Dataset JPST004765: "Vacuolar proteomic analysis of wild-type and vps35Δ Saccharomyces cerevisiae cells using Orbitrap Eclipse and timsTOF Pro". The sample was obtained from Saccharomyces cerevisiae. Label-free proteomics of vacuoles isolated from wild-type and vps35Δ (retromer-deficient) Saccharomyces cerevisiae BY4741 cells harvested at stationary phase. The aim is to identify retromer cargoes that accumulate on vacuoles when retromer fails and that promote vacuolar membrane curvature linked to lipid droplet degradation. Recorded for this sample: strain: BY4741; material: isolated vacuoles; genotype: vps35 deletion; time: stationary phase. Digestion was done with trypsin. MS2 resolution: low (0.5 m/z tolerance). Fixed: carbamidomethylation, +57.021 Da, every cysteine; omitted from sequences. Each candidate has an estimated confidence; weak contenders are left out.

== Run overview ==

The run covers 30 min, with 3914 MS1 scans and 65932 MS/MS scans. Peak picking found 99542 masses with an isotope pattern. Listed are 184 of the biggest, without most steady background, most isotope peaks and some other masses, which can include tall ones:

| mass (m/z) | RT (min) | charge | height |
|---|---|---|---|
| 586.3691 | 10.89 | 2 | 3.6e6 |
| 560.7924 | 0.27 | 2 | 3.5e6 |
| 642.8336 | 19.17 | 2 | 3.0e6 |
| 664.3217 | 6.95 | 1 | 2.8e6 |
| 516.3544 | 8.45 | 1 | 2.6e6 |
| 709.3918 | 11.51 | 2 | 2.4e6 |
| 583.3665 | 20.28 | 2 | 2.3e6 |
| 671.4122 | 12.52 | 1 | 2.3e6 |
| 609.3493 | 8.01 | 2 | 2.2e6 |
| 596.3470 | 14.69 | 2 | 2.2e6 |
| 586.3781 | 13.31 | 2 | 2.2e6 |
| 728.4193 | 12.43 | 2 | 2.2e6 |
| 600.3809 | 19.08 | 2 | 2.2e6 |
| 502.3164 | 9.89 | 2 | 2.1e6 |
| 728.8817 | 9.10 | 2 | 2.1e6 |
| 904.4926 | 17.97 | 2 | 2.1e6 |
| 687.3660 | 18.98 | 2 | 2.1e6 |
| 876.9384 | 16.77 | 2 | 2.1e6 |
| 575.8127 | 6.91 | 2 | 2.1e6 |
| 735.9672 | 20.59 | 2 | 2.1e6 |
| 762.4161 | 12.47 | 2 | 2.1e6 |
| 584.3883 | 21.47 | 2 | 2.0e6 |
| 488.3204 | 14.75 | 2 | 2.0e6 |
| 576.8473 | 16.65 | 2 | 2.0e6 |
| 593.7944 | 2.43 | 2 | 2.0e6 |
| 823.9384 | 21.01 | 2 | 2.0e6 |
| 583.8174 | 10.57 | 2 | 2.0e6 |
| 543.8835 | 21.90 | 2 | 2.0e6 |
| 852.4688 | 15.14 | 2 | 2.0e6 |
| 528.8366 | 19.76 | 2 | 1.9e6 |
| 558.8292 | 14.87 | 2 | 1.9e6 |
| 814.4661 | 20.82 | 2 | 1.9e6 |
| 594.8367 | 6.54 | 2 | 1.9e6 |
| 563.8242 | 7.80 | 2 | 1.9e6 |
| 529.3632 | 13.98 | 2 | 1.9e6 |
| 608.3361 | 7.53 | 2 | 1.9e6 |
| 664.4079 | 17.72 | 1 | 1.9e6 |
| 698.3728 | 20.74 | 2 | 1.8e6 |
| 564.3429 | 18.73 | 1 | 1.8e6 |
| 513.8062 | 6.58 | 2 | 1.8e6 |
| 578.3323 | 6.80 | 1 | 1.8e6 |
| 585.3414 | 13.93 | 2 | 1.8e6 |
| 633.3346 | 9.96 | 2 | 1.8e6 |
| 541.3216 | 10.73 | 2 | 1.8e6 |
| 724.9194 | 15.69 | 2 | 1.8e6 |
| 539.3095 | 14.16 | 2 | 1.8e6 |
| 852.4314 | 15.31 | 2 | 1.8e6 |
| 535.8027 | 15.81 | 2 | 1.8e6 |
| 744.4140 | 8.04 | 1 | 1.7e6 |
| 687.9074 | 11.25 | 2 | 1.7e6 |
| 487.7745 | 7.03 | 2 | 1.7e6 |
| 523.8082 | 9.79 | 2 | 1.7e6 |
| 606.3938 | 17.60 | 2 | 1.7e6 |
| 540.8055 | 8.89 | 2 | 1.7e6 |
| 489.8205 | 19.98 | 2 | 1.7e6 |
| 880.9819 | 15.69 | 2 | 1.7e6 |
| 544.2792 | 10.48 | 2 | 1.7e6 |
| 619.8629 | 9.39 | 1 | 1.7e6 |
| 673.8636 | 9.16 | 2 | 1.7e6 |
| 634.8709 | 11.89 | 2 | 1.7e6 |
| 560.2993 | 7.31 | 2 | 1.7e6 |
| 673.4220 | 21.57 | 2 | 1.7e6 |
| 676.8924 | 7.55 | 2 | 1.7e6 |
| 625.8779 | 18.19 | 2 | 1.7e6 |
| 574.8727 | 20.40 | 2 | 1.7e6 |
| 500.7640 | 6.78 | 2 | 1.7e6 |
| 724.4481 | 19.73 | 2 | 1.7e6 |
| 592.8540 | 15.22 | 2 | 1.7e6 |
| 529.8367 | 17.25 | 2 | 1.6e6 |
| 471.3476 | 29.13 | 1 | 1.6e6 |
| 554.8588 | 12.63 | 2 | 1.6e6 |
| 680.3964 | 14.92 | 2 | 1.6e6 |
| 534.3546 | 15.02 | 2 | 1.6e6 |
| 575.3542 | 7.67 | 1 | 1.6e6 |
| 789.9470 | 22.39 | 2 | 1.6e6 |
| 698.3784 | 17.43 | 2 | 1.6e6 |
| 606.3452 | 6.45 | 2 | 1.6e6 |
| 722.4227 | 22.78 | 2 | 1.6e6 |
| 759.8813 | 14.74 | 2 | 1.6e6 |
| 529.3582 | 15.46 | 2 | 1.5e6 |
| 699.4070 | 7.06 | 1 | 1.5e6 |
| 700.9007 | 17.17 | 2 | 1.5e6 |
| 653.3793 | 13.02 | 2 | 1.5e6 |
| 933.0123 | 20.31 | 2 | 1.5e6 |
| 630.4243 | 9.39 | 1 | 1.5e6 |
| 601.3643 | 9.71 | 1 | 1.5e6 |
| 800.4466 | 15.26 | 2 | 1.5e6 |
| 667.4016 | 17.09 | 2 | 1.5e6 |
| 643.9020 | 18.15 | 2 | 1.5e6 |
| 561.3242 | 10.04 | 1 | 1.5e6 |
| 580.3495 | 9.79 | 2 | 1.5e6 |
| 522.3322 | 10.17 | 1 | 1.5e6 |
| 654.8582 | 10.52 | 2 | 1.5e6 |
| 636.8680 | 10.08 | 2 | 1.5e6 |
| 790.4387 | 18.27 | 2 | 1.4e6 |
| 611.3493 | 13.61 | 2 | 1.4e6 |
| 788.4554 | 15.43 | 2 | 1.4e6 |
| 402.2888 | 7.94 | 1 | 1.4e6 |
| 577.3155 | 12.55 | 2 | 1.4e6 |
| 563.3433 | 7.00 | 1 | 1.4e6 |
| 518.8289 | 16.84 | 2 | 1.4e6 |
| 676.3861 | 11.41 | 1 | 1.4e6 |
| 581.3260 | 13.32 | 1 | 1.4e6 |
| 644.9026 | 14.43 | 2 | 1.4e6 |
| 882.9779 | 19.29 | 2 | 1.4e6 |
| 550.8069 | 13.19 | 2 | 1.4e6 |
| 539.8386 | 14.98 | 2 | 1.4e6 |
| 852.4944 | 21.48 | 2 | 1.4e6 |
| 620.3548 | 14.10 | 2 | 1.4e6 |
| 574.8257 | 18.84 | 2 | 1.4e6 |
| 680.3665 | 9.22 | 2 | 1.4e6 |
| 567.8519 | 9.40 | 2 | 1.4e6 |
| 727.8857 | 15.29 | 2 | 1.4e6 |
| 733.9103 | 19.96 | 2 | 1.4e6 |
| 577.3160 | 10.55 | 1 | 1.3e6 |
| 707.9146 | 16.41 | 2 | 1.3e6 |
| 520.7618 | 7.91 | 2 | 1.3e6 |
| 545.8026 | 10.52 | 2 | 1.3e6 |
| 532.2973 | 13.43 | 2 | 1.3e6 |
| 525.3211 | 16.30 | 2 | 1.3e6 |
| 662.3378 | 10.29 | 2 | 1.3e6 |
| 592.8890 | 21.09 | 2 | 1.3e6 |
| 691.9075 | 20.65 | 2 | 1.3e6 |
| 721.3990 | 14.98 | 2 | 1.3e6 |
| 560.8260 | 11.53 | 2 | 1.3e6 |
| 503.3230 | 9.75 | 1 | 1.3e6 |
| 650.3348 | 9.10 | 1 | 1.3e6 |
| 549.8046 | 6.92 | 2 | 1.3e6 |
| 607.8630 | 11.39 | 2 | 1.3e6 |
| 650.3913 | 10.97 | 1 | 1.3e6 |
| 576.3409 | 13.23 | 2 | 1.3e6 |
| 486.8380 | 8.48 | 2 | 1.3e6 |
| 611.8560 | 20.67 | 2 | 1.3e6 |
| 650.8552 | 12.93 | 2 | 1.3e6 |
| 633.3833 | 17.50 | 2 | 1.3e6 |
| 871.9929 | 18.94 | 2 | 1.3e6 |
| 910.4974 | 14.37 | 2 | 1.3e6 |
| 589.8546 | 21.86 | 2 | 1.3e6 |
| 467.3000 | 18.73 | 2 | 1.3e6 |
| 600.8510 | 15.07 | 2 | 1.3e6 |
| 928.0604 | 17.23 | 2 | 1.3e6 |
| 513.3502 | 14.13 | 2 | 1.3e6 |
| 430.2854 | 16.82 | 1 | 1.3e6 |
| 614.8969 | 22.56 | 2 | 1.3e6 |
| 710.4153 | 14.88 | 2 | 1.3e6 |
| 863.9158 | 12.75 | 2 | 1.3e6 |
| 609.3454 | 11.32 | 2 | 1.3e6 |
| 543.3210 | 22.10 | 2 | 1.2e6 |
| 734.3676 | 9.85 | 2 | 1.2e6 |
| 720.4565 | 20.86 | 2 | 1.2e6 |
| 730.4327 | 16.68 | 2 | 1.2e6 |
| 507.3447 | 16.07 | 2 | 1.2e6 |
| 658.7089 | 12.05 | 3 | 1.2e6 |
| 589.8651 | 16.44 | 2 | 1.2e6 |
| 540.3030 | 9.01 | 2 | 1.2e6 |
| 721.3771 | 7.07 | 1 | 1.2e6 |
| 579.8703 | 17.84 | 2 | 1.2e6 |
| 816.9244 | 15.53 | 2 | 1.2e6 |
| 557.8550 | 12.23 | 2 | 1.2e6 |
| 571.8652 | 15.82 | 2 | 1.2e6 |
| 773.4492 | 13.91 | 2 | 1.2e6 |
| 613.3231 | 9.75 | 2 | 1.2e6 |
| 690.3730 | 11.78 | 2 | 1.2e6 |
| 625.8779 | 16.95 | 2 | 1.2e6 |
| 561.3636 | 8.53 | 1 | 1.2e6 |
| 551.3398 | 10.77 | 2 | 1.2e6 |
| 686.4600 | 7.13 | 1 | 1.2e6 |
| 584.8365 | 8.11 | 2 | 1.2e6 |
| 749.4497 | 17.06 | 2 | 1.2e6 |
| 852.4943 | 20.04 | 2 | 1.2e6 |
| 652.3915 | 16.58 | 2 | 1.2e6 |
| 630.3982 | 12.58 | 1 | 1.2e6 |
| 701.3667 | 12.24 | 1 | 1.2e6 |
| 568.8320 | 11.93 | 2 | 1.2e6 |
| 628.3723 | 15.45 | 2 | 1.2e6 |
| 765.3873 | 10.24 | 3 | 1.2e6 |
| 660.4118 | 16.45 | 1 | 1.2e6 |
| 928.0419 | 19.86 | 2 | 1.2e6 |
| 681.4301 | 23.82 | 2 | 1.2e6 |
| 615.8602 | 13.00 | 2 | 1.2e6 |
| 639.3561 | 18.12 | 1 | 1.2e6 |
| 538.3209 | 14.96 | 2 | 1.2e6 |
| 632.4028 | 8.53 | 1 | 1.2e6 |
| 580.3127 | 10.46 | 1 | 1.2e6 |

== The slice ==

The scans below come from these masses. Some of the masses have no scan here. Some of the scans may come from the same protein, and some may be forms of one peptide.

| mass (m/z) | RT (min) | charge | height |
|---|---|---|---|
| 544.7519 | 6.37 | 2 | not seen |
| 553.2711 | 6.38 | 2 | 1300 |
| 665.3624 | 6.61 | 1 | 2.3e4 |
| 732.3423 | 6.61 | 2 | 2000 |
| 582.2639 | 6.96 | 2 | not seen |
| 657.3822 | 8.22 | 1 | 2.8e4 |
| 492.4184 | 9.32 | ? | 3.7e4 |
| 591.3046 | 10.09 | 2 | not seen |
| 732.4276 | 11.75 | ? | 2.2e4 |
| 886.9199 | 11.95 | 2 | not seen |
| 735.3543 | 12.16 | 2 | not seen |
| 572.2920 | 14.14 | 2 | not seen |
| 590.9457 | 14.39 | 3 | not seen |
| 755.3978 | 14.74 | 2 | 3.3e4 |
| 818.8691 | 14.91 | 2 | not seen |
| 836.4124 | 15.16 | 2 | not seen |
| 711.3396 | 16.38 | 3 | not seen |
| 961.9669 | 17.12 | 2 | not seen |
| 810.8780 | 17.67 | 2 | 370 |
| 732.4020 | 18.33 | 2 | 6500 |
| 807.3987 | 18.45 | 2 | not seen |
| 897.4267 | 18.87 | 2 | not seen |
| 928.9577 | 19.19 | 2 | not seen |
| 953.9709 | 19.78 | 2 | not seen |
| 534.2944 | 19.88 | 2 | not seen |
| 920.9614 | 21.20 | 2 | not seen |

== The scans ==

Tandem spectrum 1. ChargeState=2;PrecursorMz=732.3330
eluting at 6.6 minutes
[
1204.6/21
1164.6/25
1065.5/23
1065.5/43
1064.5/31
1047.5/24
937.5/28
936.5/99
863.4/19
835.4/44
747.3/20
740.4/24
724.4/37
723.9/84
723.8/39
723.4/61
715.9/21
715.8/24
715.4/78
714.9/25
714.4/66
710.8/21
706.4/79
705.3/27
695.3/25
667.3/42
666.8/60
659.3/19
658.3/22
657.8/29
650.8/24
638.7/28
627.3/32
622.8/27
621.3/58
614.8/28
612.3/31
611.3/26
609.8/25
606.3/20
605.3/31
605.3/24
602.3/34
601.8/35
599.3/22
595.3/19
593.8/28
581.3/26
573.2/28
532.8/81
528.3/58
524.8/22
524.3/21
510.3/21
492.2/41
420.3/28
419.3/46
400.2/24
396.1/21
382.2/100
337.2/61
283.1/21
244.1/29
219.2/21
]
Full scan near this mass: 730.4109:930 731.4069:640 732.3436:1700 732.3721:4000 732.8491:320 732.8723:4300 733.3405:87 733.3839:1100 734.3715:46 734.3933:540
Fragment assignments: y(4) (419.3) | y(6) +GE (605.3) | y(7) +T (706.4) | y(8) +E (835.4) | y(9) +T (936.5) | y(10) +Q (1064.5) | y(10)(2+) (532.8) | b(2) +EN (244.1) | b(4) +GV (400.2) | b(5) +Q (528.3) | y(10)-17 (1047.5) | b(3)-18 (283.1) | b(4)-18 (382.2) | b(5)-18 (510.3) | b(6)-18 (611.3) | b(6)-17 (612.3) | b(7)-18 (740.4) | parent-18(2+) (723.4) | y(9) 13C (937.5)
ID: ENGVQTETGENSAK
Certainty: very high
Protein: RNA-binding protein PIN4 (PIN4, P34217)

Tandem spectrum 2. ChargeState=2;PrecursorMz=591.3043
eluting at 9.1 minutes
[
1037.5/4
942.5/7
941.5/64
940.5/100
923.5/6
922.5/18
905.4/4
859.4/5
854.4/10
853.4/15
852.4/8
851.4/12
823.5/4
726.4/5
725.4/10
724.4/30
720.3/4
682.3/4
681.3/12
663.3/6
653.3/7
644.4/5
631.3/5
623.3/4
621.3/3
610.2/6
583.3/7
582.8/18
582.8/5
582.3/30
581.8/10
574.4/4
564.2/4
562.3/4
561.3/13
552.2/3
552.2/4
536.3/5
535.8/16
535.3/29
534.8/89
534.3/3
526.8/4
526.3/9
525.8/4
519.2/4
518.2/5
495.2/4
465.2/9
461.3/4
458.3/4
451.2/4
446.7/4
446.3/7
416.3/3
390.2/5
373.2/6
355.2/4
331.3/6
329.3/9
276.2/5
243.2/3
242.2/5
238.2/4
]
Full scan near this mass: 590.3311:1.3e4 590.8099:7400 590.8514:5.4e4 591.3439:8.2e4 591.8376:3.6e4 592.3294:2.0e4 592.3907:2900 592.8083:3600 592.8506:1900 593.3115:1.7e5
Fragment assignments: y(3) +AIK (331.3) | y(4) +D (446.3) | y(5) +D (561.3) | y(6) +Y (724.4) | y(7) +E (853.4) | y(8) +S (940.5) | y(9)(2+) +K (534.8) | b(3) +LKS (329.3) | b(4) +E (458.3) | b(5) +Y (621.3) | b(7) +DD (851.4) | b(8) +A (922.5) | b(8)-17 (905.4) | parent-18(2+) (582.3) | y(5) 13C (562.3) | y(6) 13C (725.4) | b(7) 13C (852.4) | y(7) 13C (854.4) | y(8) 13C (941.5)
ID: LKSEYDDAIK
Certainty: very high
Protein: Vacuolar protein sorting-associated protein 30 (VPS30, Q02948)

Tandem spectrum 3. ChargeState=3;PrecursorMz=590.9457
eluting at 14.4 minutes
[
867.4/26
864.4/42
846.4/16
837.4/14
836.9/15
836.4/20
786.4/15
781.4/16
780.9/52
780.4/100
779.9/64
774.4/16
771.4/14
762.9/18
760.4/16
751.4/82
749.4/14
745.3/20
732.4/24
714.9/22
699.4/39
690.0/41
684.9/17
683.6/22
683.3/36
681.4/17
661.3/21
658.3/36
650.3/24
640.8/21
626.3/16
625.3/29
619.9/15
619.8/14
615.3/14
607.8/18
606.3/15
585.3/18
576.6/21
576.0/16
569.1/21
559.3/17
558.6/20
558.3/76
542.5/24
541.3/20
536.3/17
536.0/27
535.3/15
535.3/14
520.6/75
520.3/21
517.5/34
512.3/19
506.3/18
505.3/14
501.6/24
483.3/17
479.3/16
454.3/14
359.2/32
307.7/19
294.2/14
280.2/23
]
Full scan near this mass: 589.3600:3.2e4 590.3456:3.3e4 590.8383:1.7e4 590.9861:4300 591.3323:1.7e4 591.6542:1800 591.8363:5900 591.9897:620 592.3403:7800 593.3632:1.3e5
Fragment assignments: y(4) (535.3) | y(5) +D (650.3) | y(6) +T (751.4) | y(7) +L (864.4) | y(8)(2+) +F (506.3) | y(10)(2+) +TH (625.3) | y(13)(2+) +GHD (779.9) | y(13)(3+) (520.6) | y(14)(2+) +I (836.4) | y(14)(3+) (558.3) | b(7) (760.4) | b(8)(2+) +F (454.3) | b(12)-18(2+) (690.0)
ID: VIGHDTHFLTDCMPK
Certainty: very high
Protein: Glycerol-3-phosphate O-acyltransferase 1 (SCT1, P32784)

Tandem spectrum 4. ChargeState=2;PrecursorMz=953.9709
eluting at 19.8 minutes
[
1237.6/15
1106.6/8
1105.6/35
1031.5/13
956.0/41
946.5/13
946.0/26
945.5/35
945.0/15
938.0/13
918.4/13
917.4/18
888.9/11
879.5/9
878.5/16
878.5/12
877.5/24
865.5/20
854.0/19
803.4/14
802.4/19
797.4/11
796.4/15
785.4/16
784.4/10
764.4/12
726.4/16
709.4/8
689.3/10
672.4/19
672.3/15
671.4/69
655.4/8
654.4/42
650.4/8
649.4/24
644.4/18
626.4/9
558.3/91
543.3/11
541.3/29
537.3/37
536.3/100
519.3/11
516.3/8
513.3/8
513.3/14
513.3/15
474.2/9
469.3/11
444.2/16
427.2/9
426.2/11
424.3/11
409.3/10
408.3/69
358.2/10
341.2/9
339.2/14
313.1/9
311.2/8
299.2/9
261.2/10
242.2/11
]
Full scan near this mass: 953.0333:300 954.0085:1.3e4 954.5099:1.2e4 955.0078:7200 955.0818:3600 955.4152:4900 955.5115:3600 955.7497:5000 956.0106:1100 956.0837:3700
Fragment assignments: y(2) +NK (261.2) | y(3) +F (408.3) | y(4) +Q (536.3) | y(5) +I (649.4) | y(7) +NN (877.5) | y(9) +DL (1105.6) | y(13)(2+) (796.4) | y(14)(2+) +D (854.0) | b(4) (444.2) | b(5) +N (558.3) | b(6) +L (671.4) | b(7) +M (802.4) | b(8) +D (917.4) | y(4)-17 (519.3) | b(4)-18 (426.2) | b(5)-17 (541.3) | b(6)-17 (654.4) | b(7)-18 (784.4) | b(7)-17 (785.4) | parent-18(2+) (945.0) | y(3) 13C (409.3) | y(4) 13C (537.3) | y(5) 13C (650.4) | b(6)-17 13C (655.4) | b(6) 13C (672.3) | y(7) 13C (878.5) | b(8) 13C (918.4) | y(9) 13C (1106.6)
ID: LSDQNLMDLNNIQFNK
Certainty: very high
Protein: Vacuolar protein sorting-associated protein 30 (VPS30, Q02948)

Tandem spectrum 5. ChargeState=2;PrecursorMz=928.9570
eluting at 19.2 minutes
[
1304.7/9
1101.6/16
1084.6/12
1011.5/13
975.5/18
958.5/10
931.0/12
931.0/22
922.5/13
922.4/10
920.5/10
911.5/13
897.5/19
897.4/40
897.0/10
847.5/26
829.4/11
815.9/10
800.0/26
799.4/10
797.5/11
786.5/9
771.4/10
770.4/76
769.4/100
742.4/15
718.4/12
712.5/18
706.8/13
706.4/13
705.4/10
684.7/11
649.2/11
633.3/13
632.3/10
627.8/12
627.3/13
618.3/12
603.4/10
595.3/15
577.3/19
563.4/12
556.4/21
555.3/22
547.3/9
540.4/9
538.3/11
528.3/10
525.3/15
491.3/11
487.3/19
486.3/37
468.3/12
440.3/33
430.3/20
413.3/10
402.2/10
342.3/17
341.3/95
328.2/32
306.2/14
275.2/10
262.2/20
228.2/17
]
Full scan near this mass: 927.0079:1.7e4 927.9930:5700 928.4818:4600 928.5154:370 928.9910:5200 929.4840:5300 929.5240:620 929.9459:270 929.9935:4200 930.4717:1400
Fragment assignments: y(4) (468.3) | y(5) +G (525.3) | y(7) +PM[Oxidation] (769.4) | y(8) +Q (897.4) | b(2) +IN (228.2) | b(3) +L (341.3) | b(4) +V (440.3) | b(5) +D (555.3) | b(6) +Y (718.4) | b(7) +E (847.5) | b(5)-17 (538.3) | b(7)-18 (829.4) | a(11) (1304.7)
ID: INLVDYELQPM[Oxidation]GSFSK
Certainty: very high
Protein: Vacuolar protein sorting-associated protein 30 (VPS30, Q02948)

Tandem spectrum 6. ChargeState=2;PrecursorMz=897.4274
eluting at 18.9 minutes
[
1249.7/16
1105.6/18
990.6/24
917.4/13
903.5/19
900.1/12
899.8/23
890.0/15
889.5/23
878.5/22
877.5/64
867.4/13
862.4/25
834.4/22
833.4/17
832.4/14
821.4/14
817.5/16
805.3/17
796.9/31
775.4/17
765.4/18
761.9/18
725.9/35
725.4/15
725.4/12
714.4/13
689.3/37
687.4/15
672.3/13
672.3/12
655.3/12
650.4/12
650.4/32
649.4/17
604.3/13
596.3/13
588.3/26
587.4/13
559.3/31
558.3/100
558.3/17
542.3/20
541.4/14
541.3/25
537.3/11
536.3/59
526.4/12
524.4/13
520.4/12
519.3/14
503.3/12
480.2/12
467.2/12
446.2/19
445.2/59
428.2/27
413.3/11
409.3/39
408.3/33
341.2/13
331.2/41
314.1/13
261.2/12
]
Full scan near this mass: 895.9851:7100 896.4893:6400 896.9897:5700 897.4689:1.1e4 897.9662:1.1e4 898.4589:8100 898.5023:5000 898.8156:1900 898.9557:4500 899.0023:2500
Compared with scan 4, the neutral mass is about 113.09 Da lighter. Recurring here: that scan's y(2), y(3), y(4), y(5), y(7) and y(9). Shifted by that mass: scan 4's b(4) to 331.2 (b(3) here), b(5) to 445.2 (b(4) here), b(6) to 558.3 (b(5) here), b(7) to 689.3 (b(6) here).
Fragment assignments: y(2) +NK (261.2) | y(3) +F (408.3) | y(4) +Q (536.3) | y(5) +I (649.4) | y(7) +NN (877.5) | y(8) +L (990.6) | y(9) +D (1105.6) | b(3) +SDQ (331.2) | b(4) +N (445.2) | b(5) +L (558.3) | b(6) +M (689.3) | b(8) +DL (917.4) | y(4)-17 (519.3) | b(3)-17 (314.1) | b(4)-17 (428.2) | b(5)-17 (541.3) | b(6)-17 (672.3) | b(4) 13C (446.2) | y(4) 13C (537.3) | b(5) 13C (559.3) | y(7) 13C (878.5)
ID: SDQNLMDLNNIQFNK
Certainty: very high
Protein: Vacuolar protein sorting-associated protein 30 (VPS30, Q02948)

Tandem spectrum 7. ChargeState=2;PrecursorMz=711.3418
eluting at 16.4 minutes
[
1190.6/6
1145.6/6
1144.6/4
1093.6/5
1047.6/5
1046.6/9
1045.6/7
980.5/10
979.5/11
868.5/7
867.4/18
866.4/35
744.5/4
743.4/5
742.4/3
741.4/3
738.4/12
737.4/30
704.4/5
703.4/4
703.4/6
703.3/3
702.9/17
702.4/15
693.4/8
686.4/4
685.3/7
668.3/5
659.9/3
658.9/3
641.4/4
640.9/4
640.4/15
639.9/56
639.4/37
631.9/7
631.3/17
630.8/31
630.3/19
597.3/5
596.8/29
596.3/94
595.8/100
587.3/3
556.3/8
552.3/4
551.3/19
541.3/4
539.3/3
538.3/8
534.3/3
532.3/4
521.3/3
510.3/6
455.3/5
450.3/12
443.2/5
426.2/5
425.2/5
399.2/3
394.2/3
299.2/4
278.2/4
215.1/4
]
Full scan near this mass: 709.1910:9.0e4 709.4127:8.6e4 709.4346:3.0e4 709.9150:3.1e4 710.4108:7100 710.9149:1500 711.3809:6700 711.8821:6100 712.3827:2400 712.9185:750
Fragment assignments: y(2) +MK (278.2) | y(4) +TA (450.3) | y(5) +T (551.3) | y(6) +W (737.4) | y(7) +E (866.4) | y(8) +L (979.5) | y(9) +N (1093.6) | y(10) +P (1190.6) | y(10)(2+) (595.8) | y(11)(2+) +S (639.4) | b(5) (443.2) | b(6) +L (556.3) | b(7) +E (685.3) | b(11) (1144.6) | y(5)-17 (534.3) | y(11)-18(2+) (630.3) | b(5)-18 (425.2) | b(6)-18 (538.3) | b(7)-17 (668.3) | a(10) (1045.6) | parent-18(2+) (702.4) | y(5) 13C (552.3) | b(7) 13C (686.4) | y(6) 13C (738.4) | y(7) 13C (867.4)
ID: GSSPNLEWTTAMK
Certainty: very high
Protein: Vacuolar protein sorting-associated protein 30 (VPS30, Q02948)

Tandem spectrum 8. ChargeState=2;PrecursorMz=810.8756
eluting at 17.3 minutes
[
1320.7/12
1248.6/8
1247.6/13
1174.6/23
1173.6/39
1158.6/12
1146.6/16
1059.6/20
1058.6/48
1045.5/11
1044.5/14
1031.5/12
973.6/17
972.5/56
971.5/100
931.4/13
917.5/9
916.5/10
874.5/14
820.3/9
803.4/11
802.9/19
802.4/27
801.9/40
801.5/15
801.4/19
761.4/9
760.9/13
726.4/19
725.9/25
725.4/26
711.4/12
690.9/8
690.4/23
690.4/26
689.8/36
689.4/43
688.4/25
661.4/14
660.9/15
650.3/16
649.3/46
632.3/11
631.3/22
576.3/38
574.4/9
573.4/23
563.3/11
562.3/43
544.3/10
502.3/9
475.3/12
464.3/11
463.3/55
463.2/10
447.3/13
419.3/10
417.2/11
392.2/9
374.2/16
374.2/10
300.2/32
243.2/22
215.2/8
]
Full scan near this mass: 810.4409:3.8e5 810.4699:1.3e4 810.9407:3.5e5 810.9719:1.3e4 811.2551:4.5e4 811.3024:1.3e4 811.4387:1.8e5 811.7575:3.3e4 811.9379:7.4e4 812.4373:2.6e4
Fragment assignments: y(5) (573.4) | y(6) +D (688.4) | y(7) +L (801.4) | y(8) +D (916.5) | y(9) +D (1031.5) | y(10) +D (1146.6) | y(11) +T (1247.6) | y(12)(2+) +M (689.8) | b(2) +LE (243.2) | b(3) +M (374.2) | b(4) +T (475.3) | b(7) +DDD (820.3) | a(2) (215.2) | a(4) (447.3) | a(5) (562.3) | parent-18(2+) (801.9) | y(5) 13C (574.4) | y(11) 13C (1248.6)
ID: LEMTDDDLDGELVR
Certainty: very high
Protein: Vacuolar protein sorting-associated protein 30 (VPS30, Q02948)

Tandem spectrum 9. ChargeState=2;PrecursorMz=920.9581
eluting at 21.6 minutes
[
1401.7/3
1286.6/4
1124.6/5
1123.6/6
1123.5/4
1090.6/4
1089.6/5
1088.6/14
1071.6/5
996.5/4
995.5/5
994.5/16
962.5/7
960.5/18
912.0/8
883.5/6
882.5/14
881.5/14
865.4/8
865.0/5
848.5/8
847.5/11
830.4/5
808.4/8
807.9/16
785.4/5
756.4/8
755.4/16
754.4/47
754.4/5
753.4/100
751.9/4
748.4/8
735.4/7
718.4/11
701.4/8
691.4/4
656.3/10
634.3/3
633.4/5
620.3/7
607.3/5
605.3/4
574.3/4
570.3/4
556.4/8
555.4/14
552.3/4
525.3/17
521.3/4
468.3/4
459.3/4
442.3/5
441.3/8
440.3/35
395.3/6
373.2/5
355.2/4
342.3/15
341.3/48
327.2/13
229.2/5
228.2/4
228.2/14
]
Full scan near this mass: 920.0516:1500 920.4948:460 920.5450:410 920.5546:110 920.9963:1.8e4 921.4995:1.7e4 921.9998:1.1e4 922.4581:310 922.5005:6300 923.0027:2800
Relative to scan 5, this peptide measures about 16.00 Da lighter. Recurring here: that scan's b(2), b(3), b(4), b(5), b(6), b(7), y(4) and y(5). Shifted by that mass: scan 5's y(7) to 753.4, y(8) to 881.5.
Fragment assignments: y(4) (468.3) | y(5) +G (525.3) | y(6) +M (656.3) | y(7) +P (753.4) | y(8) +Q (881.5) | y(9) +L (994.5) | y(10) +E (1123.6) | y(11) +Y (1286.6) | y(12) +D (1401.7) | b(2) +IN (228.2) | b(3) +L (341.3) | b(4) +V (440.3) | b(5) +D (555.4) | b(6) +Y (718.4) | b(7) +E (847.5) | b(8) +L (960.5) | b(9) +Q (1088.6) | y(7)-18 (735.4) | b(7)-17 (830.4) | b(9)-17 (1071.6) | parent-18(2+) (912.0) | y(7) 13C (754.4) | y(9) 13C (995.5) | b(9) 13C (1089.6) | y(10) 13C (1124.6)
ID: INLVDYELQPMGSFSK
Certainty: very high
Protein: Vacuolar protein sorting-associated protein 30 (VPS30, Q02948)

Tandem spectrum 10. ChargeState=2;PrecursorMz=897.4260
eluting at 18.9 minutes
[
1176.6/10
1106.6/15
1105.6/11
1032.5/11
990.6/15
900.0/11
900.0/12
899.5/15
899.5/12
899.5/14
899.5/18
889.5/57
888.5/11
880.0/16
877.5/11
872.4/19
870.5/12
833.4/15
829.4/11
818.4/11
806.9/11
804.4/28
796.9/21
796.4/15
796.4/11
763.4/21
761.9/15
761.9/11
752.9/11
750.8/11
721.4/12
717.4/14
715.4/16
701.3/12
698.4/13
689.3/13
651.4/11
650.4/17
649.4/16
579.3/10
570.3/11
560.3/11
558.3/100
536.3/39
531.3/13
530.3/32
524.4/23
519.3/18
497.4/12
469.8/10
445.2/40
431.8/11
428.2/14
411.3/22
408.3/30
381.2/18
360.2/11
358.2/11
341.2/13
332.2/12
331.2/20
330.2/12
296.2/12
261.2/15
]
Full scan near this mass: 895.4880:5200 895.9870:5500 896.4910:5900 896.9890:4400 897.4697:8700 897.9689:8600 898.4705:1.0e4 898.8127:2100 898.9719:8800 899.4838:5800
The same precursor as scan 6 and at about the same time. Shared peaks include scan 6's b(6), y(2), y(3), y(4), y(5), y(7), y(8) and y(9).
Fragment assignments: y(2) +NK (261.2) | y(3) +F (408.3) | y(4) +Q (536.3) | y(5) +I (649.4) | y(6) +N (763.4) | y(7) +N (877.5) | y(8) +L (990.6) | y(9) +D (1105.6) | y(13)(2+) (796.4) | b(3) +SDQ (331.2) | b(4) +N (445.2) | b(5) +L (558.3) | b(6) +M (689.3) | b(7) +D (804.4) | y(4)-17 (519.3) | b(4)-17 (428.2) | b(8)-18 (899.5) | a(5) (530.3) | parent-18(2+) (888.5)
ID: SDQNLMDLNNIQFNK
Certainty: very high
Protein: Vacuolar protein sorting-associated protein 30 (VPS30, Q02948)

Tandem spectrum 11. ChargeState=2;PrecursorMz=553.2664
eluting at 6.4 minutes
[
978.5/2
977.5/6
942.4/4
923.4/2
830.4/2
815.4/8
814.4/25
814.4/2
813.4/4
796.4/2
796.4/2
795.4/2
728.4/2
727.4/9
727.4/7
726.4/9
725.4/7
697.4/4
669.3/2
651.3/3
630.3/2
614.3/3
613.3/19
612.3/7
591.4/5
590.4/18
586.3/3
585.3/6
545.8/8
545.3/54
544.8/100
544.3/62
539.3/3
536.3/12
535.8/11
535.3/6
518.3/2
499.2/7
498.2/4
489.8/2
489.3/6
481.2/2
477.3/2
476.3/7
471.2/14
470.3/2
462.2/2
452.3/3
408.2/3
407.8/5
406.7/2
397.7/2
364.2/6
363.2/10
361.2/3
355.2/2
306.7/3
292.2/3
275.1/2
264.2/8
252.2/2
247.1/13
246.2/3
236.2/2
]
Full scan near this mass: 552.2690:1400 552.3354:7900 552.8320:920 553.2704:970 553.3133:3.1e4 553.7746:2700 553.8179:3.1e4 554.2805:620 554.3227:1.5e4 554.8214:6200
Fragment assignments: y(3) +SEK (363.2) | y(4) +L (476.3) | y(5) +N (590.4) | y(6) +H (727.4) | y(7) +S (814.4) | y(8) +Y (977.5) | y(8)(2+) (489.3) | b(2) +QY (292.2) | b(5) +SHN (630.3) | b(7) +LS (830.4) | y(7)-18 (796.4) | b(2)-17 (275.1) | b(3)-18 (361.2) | b(4)-18 (498.2) | b(4)-17 (499.2) | b(5)-18 (612.3) | b(5)-17 (613.3) | b(6)-18 (725.4) | b(6)-17 (726.4) | b(7)-17 (813.4) | b(8)-17 (942.4) | b(8)-18(2+) (471.2) | a(2) (264.2) | parent-18(2+) (544.3) | y(4) 13C (477.3) | y(5) 13C (591.4) | b(5)-17 13C (614.3) | y(6) 13C (728.4) | y(7) 13C (815.4) | y(8) 13C (978.5)
ID: QYSHNLSEK
Certainty: very high
Protein: Vacuolar protein sorting-associated protein 30 (VPS30, Q02948)

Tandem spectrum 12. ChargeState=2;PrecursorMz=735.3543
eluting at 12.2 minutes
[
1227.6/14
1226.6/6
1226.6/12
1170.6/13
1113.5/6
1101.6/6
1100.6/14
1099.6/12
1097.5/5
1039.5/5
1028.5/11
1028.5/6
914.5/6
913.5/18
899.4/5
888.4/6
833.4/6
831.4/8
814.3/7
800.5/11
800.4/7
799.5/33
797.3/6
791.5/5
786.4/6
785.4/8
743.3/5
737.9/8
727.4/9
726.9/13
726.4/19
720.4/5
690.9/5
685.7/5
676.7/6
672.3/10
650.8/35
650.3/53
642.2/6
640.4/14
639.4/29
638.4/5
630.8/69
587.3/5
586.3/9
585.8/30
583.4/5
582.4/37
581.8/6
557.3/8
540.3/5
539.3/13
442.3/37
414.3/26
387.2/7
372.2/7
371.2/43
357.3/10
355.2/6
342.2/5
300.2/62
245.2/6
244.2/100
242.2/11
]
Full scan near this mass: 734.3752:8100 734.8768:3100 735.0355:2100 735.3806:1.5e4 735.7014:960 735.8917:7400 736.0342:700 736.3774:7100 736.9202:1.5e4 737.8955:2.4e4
Fragment assignments: y(2) +PK (244.2) | y(3) +I (357.3) | y(5) +PQ (582.4) | y(6) +G (639.4) | y(7) +C (799.5) | y(8) +N (913.5) | y(9) +D (1028.5) | y(10) +A (1099.6) | y(11) +A (1170.6) | y(11)(2+) (585.8) | y(12)(2+) +E (650.3) | b(3) +GIE (300.2) | b(4) +A (371.2) | b(5) +A (442.3) | b(6) +D (557.3) | b(8) +NC (831.4) | b(9) +G (888.4) | b(11) +PQ (1113.5) | b(12) +I (1226.6) | b(6)-18 (539.3) | b(8)-17 (814.3) | a(5) (414.3) | parent-18(2+) (726.4) | b(4) 13C (372.2) | y(5) 13C (583.4) | y(6) 13C (640.4) | y(7) 13C (800.4) | y(8) 13C (914.5)
ID: GIEAADNCGPQIPK
Certainty: very high
Protein: Vacuolar protein sorting-associated protein 30 (VPS30, Q02948)

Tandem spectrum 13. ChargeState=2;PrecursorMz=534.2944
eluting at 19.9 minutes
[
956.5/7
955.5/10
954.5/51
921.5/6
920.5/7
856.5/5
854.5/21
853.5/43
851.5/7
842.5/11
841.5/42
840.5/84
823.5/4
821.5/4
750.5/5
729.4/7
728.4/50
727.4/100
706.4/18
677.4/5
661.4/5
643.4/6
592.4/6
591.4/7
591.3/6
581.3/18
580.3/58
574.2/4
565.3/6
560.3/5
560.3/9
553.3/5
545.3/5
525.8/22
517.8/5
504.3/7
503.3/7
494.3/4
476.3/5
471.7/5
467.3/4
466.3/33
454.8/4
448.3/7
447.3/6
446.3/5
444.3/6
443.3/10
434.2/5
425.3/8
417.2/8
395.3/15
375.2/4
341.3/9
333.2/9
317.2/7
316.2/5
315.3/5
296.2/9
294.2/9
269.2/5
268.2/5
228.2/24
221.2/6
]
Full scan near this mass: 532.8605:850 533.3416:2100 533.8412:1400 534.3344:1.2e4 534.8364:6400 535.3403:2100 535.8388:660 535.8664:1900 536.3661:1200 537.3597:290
Fragment assignments: y(2) +FK (294.2) | y(3) +T (395.3) | y(4) +A (466.3) | y(5) +N (580.3) | y(6) +F (727.4) | y(7) +I (840.5) | y(8) +N (954.5) | b(2) +IN (228.2) | b(3) +I (341.3) | y(4)-18 (448.3) | y(7)-17 (823.5) | y(4) 13C (467.3) | y(5) 13C (581.3) | y(6) 13C (728.4) | y(7) 13C (841.5) | y(8) 13C (955.5)
ID: INIFNATFK
Certainty: very high
Protein: Vacuolar protein sorting-associated protein 30 (VPS30, Q02948)

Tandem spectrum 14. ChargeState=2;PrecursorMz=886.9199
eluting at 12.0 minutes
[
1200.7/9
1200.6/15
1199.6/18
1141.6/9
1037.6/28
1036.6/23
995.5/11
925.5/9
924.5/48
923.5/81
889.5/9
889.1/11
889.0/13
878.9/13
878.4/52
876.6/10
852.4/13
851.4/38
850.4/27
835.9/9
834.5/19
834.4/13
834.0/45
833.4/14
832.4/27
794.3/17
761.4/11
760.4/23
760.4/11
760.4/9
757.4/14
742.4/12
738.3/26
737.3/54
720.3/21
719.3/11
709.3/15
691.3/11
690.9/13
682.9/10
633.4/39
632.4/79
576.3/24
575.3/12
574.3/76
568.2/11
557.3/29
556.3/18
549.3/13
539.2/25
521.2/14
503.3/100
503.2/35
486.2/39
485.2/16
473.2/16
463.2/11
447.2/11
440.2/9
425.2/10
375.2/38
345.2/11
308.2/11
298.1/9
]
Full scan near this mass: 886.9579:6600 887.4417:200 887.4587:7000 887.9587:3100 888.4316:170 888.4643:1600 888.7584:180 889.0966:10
Fragment assignments: y(5) (503.3) | y(6) +E (632.4) | y(7) +Q (760.4) | y(8) +Y (923.5) | y(9) +I (1036.6) | y(10) +Y (1199.6) | y(13)(2+) +DQA (757.4) | b(4) (375.2) | b(6) +QA (574.3) | b(7) +Y (737.3) | b(8) +I (850.4) | b(10) +YQ (1141.6) | y(7)-18 (742.4) | b(5)-18 (485.2) | b(5)-17 (486.2) | b(6)-18 (556.3) | b(6)-17 (557.3) | b(7)-18 (719.3) | b(7)-17 (720.3) | b(8)-18 (832.4) | b(9)-18 (995.5) | a(7) (709.3) | b(6) 13C (575.3) | y(6) 13C (633.4) | b(7) 13C (738.3) | y(7) 13C (761.4) | y(8) 13C (924.5) | y(10) 13C (1200.6)
ID: TSADQAYIYQEPSATK
Certainty: very high
Protein: Glycerol-3-phosphate O-acyltransferase 1 (SCT1, P32784)

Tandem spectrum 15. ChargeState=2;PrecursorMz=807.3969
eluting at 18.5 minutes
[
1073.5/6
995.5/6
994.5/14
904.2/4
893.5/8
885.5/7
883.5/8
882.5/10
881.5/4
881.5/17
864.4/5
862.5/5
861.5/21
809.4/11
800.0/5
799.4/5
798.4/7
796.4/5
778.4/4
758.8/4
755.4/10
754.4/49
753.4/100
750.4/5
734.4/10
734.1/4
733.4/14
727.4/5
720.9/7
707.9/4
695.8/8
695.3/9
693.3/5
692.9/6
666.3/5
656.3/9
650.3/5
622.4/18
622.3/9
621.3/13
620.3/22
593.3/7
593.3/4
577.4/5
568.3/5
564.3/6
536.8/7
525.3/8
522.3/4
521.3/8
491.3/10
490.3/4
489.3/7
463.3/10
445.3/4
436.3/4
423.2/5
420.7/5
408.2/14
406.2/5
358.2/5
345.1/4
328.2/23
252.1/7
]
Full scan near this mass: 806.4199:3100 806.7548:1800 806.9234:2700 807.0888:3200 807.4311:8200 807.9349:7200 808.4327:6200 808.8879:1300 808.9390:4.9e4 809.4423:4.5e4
Relative to scan 9, this peptide measures about 227.12 Da lighter. Shared peaks include that scan's y(5), y(6), y(7), y(8) and y(9). Moved by the same mass: scan 9's b(5) to 328.2 (b(3) here), b(6) to 491.3 (b(4) here), b(7) to 620.3 (b(5) here), b(8) to 733.4 (b(6) here), b(9) to 861.5 (b(7) here).
Fragment assignments: y(5) (525.3) | y(6) +M (656.3) | y(7) +P (753.4) | y(8) +Q (881.5) | y(9) +L (994.5) | b(3) +LVD (328.2) | b(4) +Y (491.3) | b(5) +E (620.3) | b(6) +L (733.4) | b(7) +Q (861.5) | y(8)-17 (864.4) | a(4) (463.3) | parent-18(2+) (798.4) | y(7) 13C (754.4) | b(7) 13C (862.5) | y(9) 13C (995.5)
ID: LVDYELQPMGSFSK
Certainty: very high
Protein: Vacuolar protein sorting-associated protein 30 (VPS30, Q02948)

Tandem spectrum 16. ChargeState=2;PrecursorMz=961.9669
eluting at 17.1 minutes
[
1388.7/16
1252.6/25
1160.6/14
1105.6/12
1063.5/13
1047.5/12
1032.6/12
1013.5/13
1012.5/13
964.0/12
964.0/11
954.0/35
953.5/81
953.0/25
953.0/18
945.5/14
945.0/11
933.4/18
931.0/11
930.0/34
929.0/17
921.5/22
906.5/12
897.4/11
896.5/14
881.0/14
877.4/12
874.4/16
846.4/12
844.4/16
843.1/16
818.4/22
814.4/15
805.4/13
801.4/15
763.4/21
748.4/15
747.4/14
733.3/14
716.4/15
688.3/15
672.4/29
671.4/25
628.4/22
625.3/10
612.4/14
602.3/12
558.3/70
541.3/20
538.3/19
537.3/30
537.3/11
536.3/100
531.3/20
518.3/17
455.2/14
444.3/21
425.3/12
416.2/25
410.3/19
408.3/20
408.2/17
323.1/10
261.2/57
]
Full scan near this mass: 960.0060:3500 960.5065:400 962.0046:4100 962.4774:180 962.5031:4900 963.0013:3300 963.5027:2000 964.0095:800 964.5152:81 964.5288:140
Relative to scan 4, the neutral mass is about 15.99 Da heavier. Shared peaks include that scan's b(4), b(5), b(6), y(2), y(3), y(4), y(7) and y(9). Shifted by that mass: scan 4's b(7) to 818.4, b(8) to 933.4.
Fragment assignments: y(2) +NK (261.2) | y(3) +F (408.3) | y(4) +Q (536.3) | y(6) +NI (763.4) | y(7) +N (877.4) | y(9) +DL (1105.6) | y(10) +M[Oxidation] (1252.6) | b(4) (444.3) | b(5) +N (558.3) | b(6) +L (671.4) | b(7) +M[Oxidation] (818.4) | b(8) +D (933.4) | b(10) +LN (1160.6) | y(4)-18 (518.3) | b(5)-17 (541.3) | b(7)-17 (801.4) | a(4) (416.2) | parent-18(2+) (953.0) | y(4) 13C (537.3)
ID: LSDQNLM[Oxidation]DLNNIQFNK
Certainty: very high
Protein: Vacuolar protein sorting-associated protein 30 (VPS30, Q02948)

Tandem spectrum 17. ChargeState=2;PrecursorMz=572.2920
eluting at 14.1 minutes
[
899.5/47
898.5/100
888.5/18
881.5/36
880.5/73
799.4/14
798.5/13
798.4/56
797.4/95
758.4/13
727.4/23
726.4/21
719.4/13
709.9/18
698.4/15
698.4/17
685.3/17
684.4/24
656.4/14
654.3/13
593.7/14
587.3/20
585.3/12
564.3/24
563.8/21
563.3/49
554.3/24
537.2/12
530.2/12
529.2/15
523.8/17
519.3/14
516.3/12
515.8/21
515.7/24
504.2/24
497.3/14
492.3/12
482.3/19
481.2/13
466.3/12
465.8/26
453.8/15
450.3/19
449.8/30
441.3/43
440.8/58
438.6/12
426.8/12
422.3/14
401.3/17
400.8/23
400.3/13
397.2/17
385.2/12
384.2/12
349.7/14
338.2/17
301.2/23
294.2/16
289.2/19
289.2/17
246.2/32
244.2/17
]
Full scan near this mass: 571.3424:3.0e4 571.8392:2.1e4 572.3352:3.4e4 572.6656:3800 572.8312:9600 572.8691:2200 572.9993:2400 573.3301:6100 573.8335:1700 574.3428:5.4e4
Fragment assignments: y(2) +IN (246.2) | y(7) (719.4) | y(10)(2+) +SHS (515.7) | b(3) +ISH (338.2) | b(5) +SG (482.3) | b(7) +PF (726.4) | b(8) +A (797.4) | b(9) +T (898.5) | y(4)-17 (401.3) | b(9)-18 (880.5) | a(4) (397.2) | parent-18(2+) (563.3) | b(8) 13C (798.4) | b(9)-18 13C (881.5) | b(9) 13C (899.5)
ID: ISHSGPFATIN
Certainty: very high
Protein: Vacuolar protein sorting-associated protein 30 (VPS30, Q02948)

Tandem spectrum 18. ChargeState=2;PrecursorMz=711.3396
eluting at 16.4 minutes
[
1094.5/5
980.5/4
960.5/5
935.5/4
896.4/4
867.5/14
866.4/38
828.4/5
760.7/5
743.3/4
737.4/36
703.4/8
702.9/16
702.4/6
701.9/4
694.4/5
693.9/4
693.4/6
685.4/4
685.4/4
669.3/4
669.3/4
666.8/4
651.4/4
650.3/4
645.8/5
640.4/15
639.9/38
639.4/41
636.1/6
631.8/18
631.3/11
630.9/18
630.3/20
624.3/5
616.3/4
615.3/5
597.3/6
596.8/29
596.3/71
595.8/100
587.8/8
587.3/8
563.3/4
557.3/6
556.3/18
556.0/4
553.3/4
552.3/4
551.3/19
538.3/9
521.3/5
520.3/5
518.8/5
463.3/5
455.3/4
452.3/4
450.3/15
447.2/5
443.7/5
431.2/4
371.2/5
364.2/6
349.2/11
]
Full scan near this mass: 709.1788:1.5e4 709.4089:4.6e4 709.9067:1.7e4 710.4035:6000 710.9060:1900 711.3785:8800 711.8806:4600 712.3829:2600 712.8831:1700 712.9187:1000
Same precursor as scan 7 and at about the same time. The peaks in common include that scan's b(6), b(7), y(4), y(5), y(6), y(7), y(10)(2+) and y(11)(2+).
Fragment assignments: y(3) +AMK (349.2) | y(4) +T (450.3) | y(5) +T (551.3) | y(6) +W (737.4) | y(7) +E (866.4) | y(10)(2+) +PNL (595.8) | y(11)(2+) +S (639.4) | b(6) (556.3) | b(7) +E (685.4) | y(11)-18(2+) (630.3) | b(6)-18 (538.3) | y(5) 13C (552.3) | b(6) 13C (557.3) | y(7) 13C (867.5)
ID: GSSPNLEWTTAMK
Certainty: very high
Protein: Vacuolar protein sorting-associated protein 30 (VPS30, Q02948)

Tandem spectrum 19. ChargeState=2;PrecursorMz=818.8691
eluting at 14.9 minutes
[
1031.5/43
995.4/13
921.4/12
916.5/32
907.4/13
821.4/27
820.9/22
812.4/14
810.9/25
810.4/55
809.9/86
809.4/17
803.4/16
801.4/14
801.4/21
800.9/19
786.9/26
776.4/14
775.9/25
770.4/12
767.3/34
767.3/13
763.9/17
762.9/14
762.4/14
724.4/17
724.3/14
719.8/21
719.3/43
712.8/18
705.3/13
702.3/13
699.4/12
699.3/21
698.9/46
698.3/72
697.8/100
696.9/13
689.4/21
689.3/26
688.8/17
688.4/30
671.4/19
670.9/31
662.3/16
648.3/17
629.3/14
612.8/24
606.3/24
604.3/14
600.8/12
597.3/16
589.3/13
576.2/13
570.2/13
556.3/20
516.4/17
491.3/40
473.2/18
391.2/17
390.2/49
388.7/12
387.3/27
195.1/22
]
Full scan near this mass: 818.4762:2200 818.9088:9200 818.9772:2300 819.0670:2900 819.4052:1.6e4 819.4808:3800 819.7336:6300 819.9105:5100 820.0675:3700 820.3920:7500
Compared with scan 8, the neutral mass is about 15.99 Da heavier. The peaks in common include scan 8's y(6), y(7), y(8) and y(9). Moved by the same mass, divided by the ion's charge: that scan's b(3) to 390.2, b(4) to 491.3, y(12)(2+) to 697.8.
Fragment assignments: y(3) +LVR (387.3) | y(4) +E (516.4) | y(6) +DG (688.4) | y(7) +L (801.4) | y(8) +D (916.5) | y(9) +D (1031.5) | y(12)(2+) +M[Oxidation]TD (697.8) | y(13)(2+) +E (762.4) | b(3) +LEM[Oxidation] (390.2) | b(4) +T (491.3) | b(5) +D (606.3) | y(6)-17 (671.4) | b(4)-18 (473.2) | parent-18(2+) (809.9) | b(3) 13C (391.2)
ID: LEM[Oxidation]TDDDLDGELVR
Certainty: very high
Protein: Vacuolar protein sorting-associated protein 30 (VPS30, Q02948)

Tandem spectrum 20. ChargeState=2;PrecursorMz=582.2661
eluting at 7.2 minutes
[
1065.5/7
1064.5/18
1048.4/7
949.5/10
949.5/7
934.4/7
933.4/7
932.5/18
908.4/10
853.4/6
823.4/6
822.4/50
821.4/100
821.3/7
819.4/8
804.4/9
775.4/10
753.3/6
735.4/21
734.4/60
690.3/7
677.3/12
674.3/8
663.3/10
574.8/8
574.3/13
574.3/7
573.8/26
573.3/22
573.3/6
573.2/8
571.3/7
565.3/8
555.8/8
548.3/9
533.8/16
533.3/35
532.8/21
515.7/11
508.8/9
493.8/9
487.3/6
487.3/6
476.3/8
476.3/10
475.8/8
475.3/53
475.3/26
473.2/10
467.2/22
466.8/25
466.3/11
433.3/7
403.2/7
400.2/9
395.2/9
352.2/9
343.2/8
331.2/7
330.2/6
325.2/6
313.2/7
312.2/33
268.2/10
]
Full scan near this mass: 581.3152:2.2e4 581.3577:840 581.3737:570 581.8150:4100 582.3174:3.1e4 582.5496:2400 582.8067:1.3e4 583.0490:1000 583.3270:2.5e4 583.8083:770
Fragment assignments: y(2) +HR (312.2) | y(3) +Y (475.3) | y(4) +V (574.3) | y(5) +C (734.4) | y(6) +S (821.4) | y(7) +Q (949.5) | y(8) +D (1064.5) | y(8)(2+) (532.8) | b(3) +VDQ (343.2) | y(6)-17 (804.4) | y(7)-17 (932.5) | b(3)-18 (325.2) | b(5)-17 (573.2) | y(5) 13C (735.4) | y(6) 13C (822.4) | y(7)-17 13C (933.4) | y(8) 13C (1065.5)
ID: VDQSCVYHR
Certainty: very high
Protein: Glycerol-3-phosphate O-acyltransferase 1 (SCT1, P32784)

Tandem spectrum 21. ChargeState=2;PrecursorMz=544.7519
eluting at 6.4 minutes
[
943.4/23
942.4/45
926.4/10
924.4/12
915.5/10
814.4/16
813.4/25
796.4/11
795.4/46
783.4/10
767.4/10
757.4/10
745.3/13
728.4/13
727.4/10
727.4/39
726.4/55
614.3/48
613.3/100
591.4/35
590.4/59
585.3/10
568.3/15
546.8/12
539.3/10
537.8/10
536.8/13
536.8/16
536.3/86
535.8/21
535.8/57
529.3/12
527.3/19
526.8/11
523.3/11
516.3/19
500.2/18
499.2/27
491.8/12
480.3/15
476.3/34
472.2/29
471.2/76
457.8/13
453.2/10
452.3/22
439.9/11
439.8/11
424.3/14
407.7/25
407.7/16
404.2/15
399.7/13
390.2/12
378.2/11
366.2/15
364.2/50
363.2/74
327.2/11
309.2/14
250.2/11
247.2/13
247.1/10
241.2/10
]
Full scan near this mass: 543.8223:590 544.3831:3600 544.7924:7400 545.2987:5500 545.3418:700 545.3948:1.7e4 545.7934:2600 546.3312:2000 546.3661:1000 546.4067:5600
Compared with scan 11, this peptide measures about 17.03 Da lighter. Shared peaks include scan 11's y(3), y(4), y(5), y(6) and y(7). Moved by the same mass: that scan's b(5) to 613.3, b(7) to 813.4.
Fragment assignments: y(3) +SEK (363.2) | y(4) +L (476.3) | y(5) +N (590.4) | y(6) +H (727.4) | y(7) +S (814.4) | b(4) (499.2) | b(5) +N (613.3) | b(6) +L (726.4) | b(7) +S (813.4) | b(8) +E (942.4) | b(7)-18 (795.4) | b(8)-18 (924.4) | a(2) (247.2) | parent-18(2+) (535.8) | b(5) 13C (614.3) | b(8) 13C (943.4)
ID: [Gln->pyro-Glu]-QYSHNLSEK
Certainty: very high
Protein: Vacuolar protein sorting-associated protein 30 (VPS30, Q02948)

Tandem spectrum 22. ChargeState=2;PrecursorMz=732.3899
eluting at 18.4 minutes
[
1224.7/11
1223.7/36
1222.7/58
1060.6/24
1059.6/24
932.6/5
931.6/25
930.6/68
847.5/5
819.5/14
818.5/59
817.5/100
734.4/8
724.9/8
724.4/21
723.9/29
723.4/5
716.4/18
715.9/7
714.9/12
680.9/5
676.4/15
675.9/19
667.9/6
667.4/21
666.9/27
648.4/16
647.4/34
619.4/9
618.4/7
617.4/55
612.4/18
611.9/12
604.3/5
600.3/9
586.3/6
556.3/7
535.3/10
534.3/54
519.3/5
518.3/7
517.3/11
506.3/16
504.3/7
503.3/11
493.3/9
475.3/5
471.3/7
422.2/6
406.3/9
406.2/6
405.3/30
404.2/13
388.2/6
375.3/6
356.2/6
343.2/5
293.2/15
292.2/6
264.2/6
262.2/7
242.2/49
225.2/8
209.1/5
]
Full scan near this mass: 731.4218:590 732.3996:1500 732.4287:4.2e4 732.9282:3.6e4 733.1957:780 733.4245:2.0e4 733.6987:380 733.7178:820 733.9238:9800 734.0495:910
Fragment assignments: y(2) +DK (262.2) | y(3) +L (375.3) | y(4) +Q (503.3) | y(5) +N (617.4) | y(7) +SL (817.5) | y(8) +L (930.6) | y(9) +E (1059.6) | y(10) +Y (1222.7) | y(10)(2+) (611.9) | y(11)(2+) +Q (675.9) | b(2) +LQ (242.2) | b(3) +Y (405.3) | b(4) +E (534.3) | b(5) +L (647.4) | b(6) +S (734.4) | b(7) +L (847.5) | y(5)-17 (600.3) | y(11)-18(2+) (666.9) | b(2)-17 (225.2) | b(3)-17 (388.2) | b(4)-17 (517.3) | b(6)-18 (716.4) | a(4) (506.3) | a(5) (619.4) | parent-18(2+) (723.4) | b(3) 13C (406.2) | b(4) 13C (535.3) | y(5) 13C (618.4) | b(5) 13C (648.4) | y(7) 13C (818.5) | y(8) 13C (931.6) | y(10) 13C (1223.7)
ID: LQYELSLNQLDK
Certainty: very high
Protein: Vacuolar protein sorting-associated protein 30 (VPS30, Q02948)

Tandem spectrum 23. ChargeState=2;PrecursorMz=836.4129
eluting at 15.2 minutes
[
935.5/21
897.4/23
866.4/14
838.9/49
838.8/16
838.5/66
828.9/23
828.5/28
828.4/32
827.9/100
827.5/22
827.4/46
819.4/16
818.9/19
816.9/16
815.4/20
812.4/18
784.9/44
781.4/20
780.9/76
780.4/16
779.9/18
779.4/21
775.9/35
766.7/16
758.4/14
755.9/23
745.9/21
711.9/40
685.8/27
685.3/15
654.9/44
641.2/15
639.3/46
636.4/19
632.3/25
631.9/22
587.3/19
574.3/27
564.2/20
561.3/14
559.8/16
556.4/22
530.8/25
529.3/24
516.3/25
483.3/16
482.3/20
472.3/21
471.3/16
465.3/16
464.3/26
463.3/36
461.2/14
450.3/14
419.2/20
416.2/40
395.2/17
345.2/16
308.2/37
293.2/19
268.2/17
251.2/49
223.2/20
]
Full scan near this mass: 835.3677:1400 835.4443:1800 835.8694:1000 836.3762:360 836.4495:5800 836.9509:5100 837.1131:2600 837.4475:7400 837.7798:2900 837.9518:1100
Compared with scan 7, the neutral mass is about 250.14 Da heavier. Recurring here: scan 7's y(4), y(7) and y(11)(2+). Moved by the same mass: that scan's b(7) to 935.5 (b(9) here).
Fragment assignments: y(4) (450.3) | y(7) +EWT (866.4) | y(11)(2+) (639.3) | y(14)(2+) +HGS (779.9) | b(2) +LH (251.2) | b(3) +G (308.2) | b(4) +S (395.2) | b(5) +S (482.3) | b(9) (935.5) | b(6)-18 (561.3) | a(2) (223.2) | parent-18(2+) (827.4)
ID: LHGSSPNLEWTTAMK
Certainty: very high
Protein: Vacuolar protein sorting-associated protein 30 (VPS30, Q02948)

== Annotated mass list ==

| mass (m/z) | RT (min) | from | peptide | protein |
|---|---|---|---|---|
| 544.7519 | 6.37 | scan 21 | [Gln->pyro-Glu]-QYSHNLSEK | VPS30 |
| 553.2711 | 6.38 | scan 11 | QYSHNLSEK | VPS30 |
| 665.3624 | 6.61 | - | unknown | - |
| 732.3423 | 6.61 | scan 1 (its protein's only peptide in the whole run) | ENGVQTETGENSAK | PIN4 (rests on one peptide) |
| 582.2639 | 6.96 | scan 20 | VDQSCVYHR | SCT1 |
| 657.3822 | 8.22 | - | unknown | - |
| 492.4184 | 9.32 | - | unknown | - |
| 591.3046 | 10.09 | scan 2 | LKSEYDDAIK | VPS30 |
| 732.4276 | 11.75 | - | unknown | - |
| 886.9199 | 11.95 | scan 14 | TSADQAYIYQEPSATK | SCT1 |
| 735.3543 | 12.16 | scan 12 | GIEAADNCGPQIPK | VPS30 |
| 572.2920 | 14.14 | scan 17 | ISHSGPFATIN | VPS30 |
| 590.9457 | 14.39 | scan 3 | VIGHDTHFLTDCMPK | SCT1 |
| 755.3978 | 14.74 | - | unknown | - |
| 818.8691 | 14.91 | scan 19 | LEM[Oxidation]TDDDLDGELVR | VPS30 |
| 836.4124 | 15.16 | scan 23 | LHGSSPNLEWTTAMK | VPS30 |
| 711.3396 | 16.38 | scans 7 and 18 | GSSPNLEWTTAMK | VPS30 |
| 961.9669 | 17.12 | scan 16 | LSDQNLM[Oxidation]DLNNIQFNK | VPS30 |
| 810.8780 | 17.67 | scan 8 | LEMTDDDLDGELVR | VPS30 |
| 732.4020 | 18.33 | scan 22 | LQYELSLNQLDK | VPS30 |
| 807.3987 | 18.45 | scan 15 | LVDYELQPMGSFSK | VPS30 |
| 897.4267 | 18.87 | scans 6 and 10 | SDQNLMDLNNIQFNK | VPS30 |
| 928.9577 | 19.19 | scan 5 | INLVDYELQPM[Oxidation]GSFSK | VPS30 |
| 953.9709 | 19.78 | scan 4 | LSDQNLMDLNNIQFNK | VPS30 |
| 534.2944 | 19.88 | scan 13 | INIFNATFK | VPS30 |
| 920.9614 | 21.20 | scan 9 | INLVDYELQPMGSFSK | VPS30 |

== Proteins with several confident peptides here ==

- Scans 2, 4, 5, 6, 7, 8, 9, 10, 11, 12, 13, 15, 16, 17, 18, 19, 21, 22 and 23: 13 peptides of Vacuolar protein sorting-associated protein 30 (VPS30, Q02948). These scans cover residues 46-59, 193-202, 229-237, 254-267, 283-298, 305-316, 320-339, 376-391 and 506-520 of its 557 residues.
- Scans 3, 14 and 20: 3 peptides of Glycerol-3-phosphate O-acyltransferase 1 (SCT1, P32784). These scans cover residues 32-47, 162-176 and 228-236 of its 759 residues.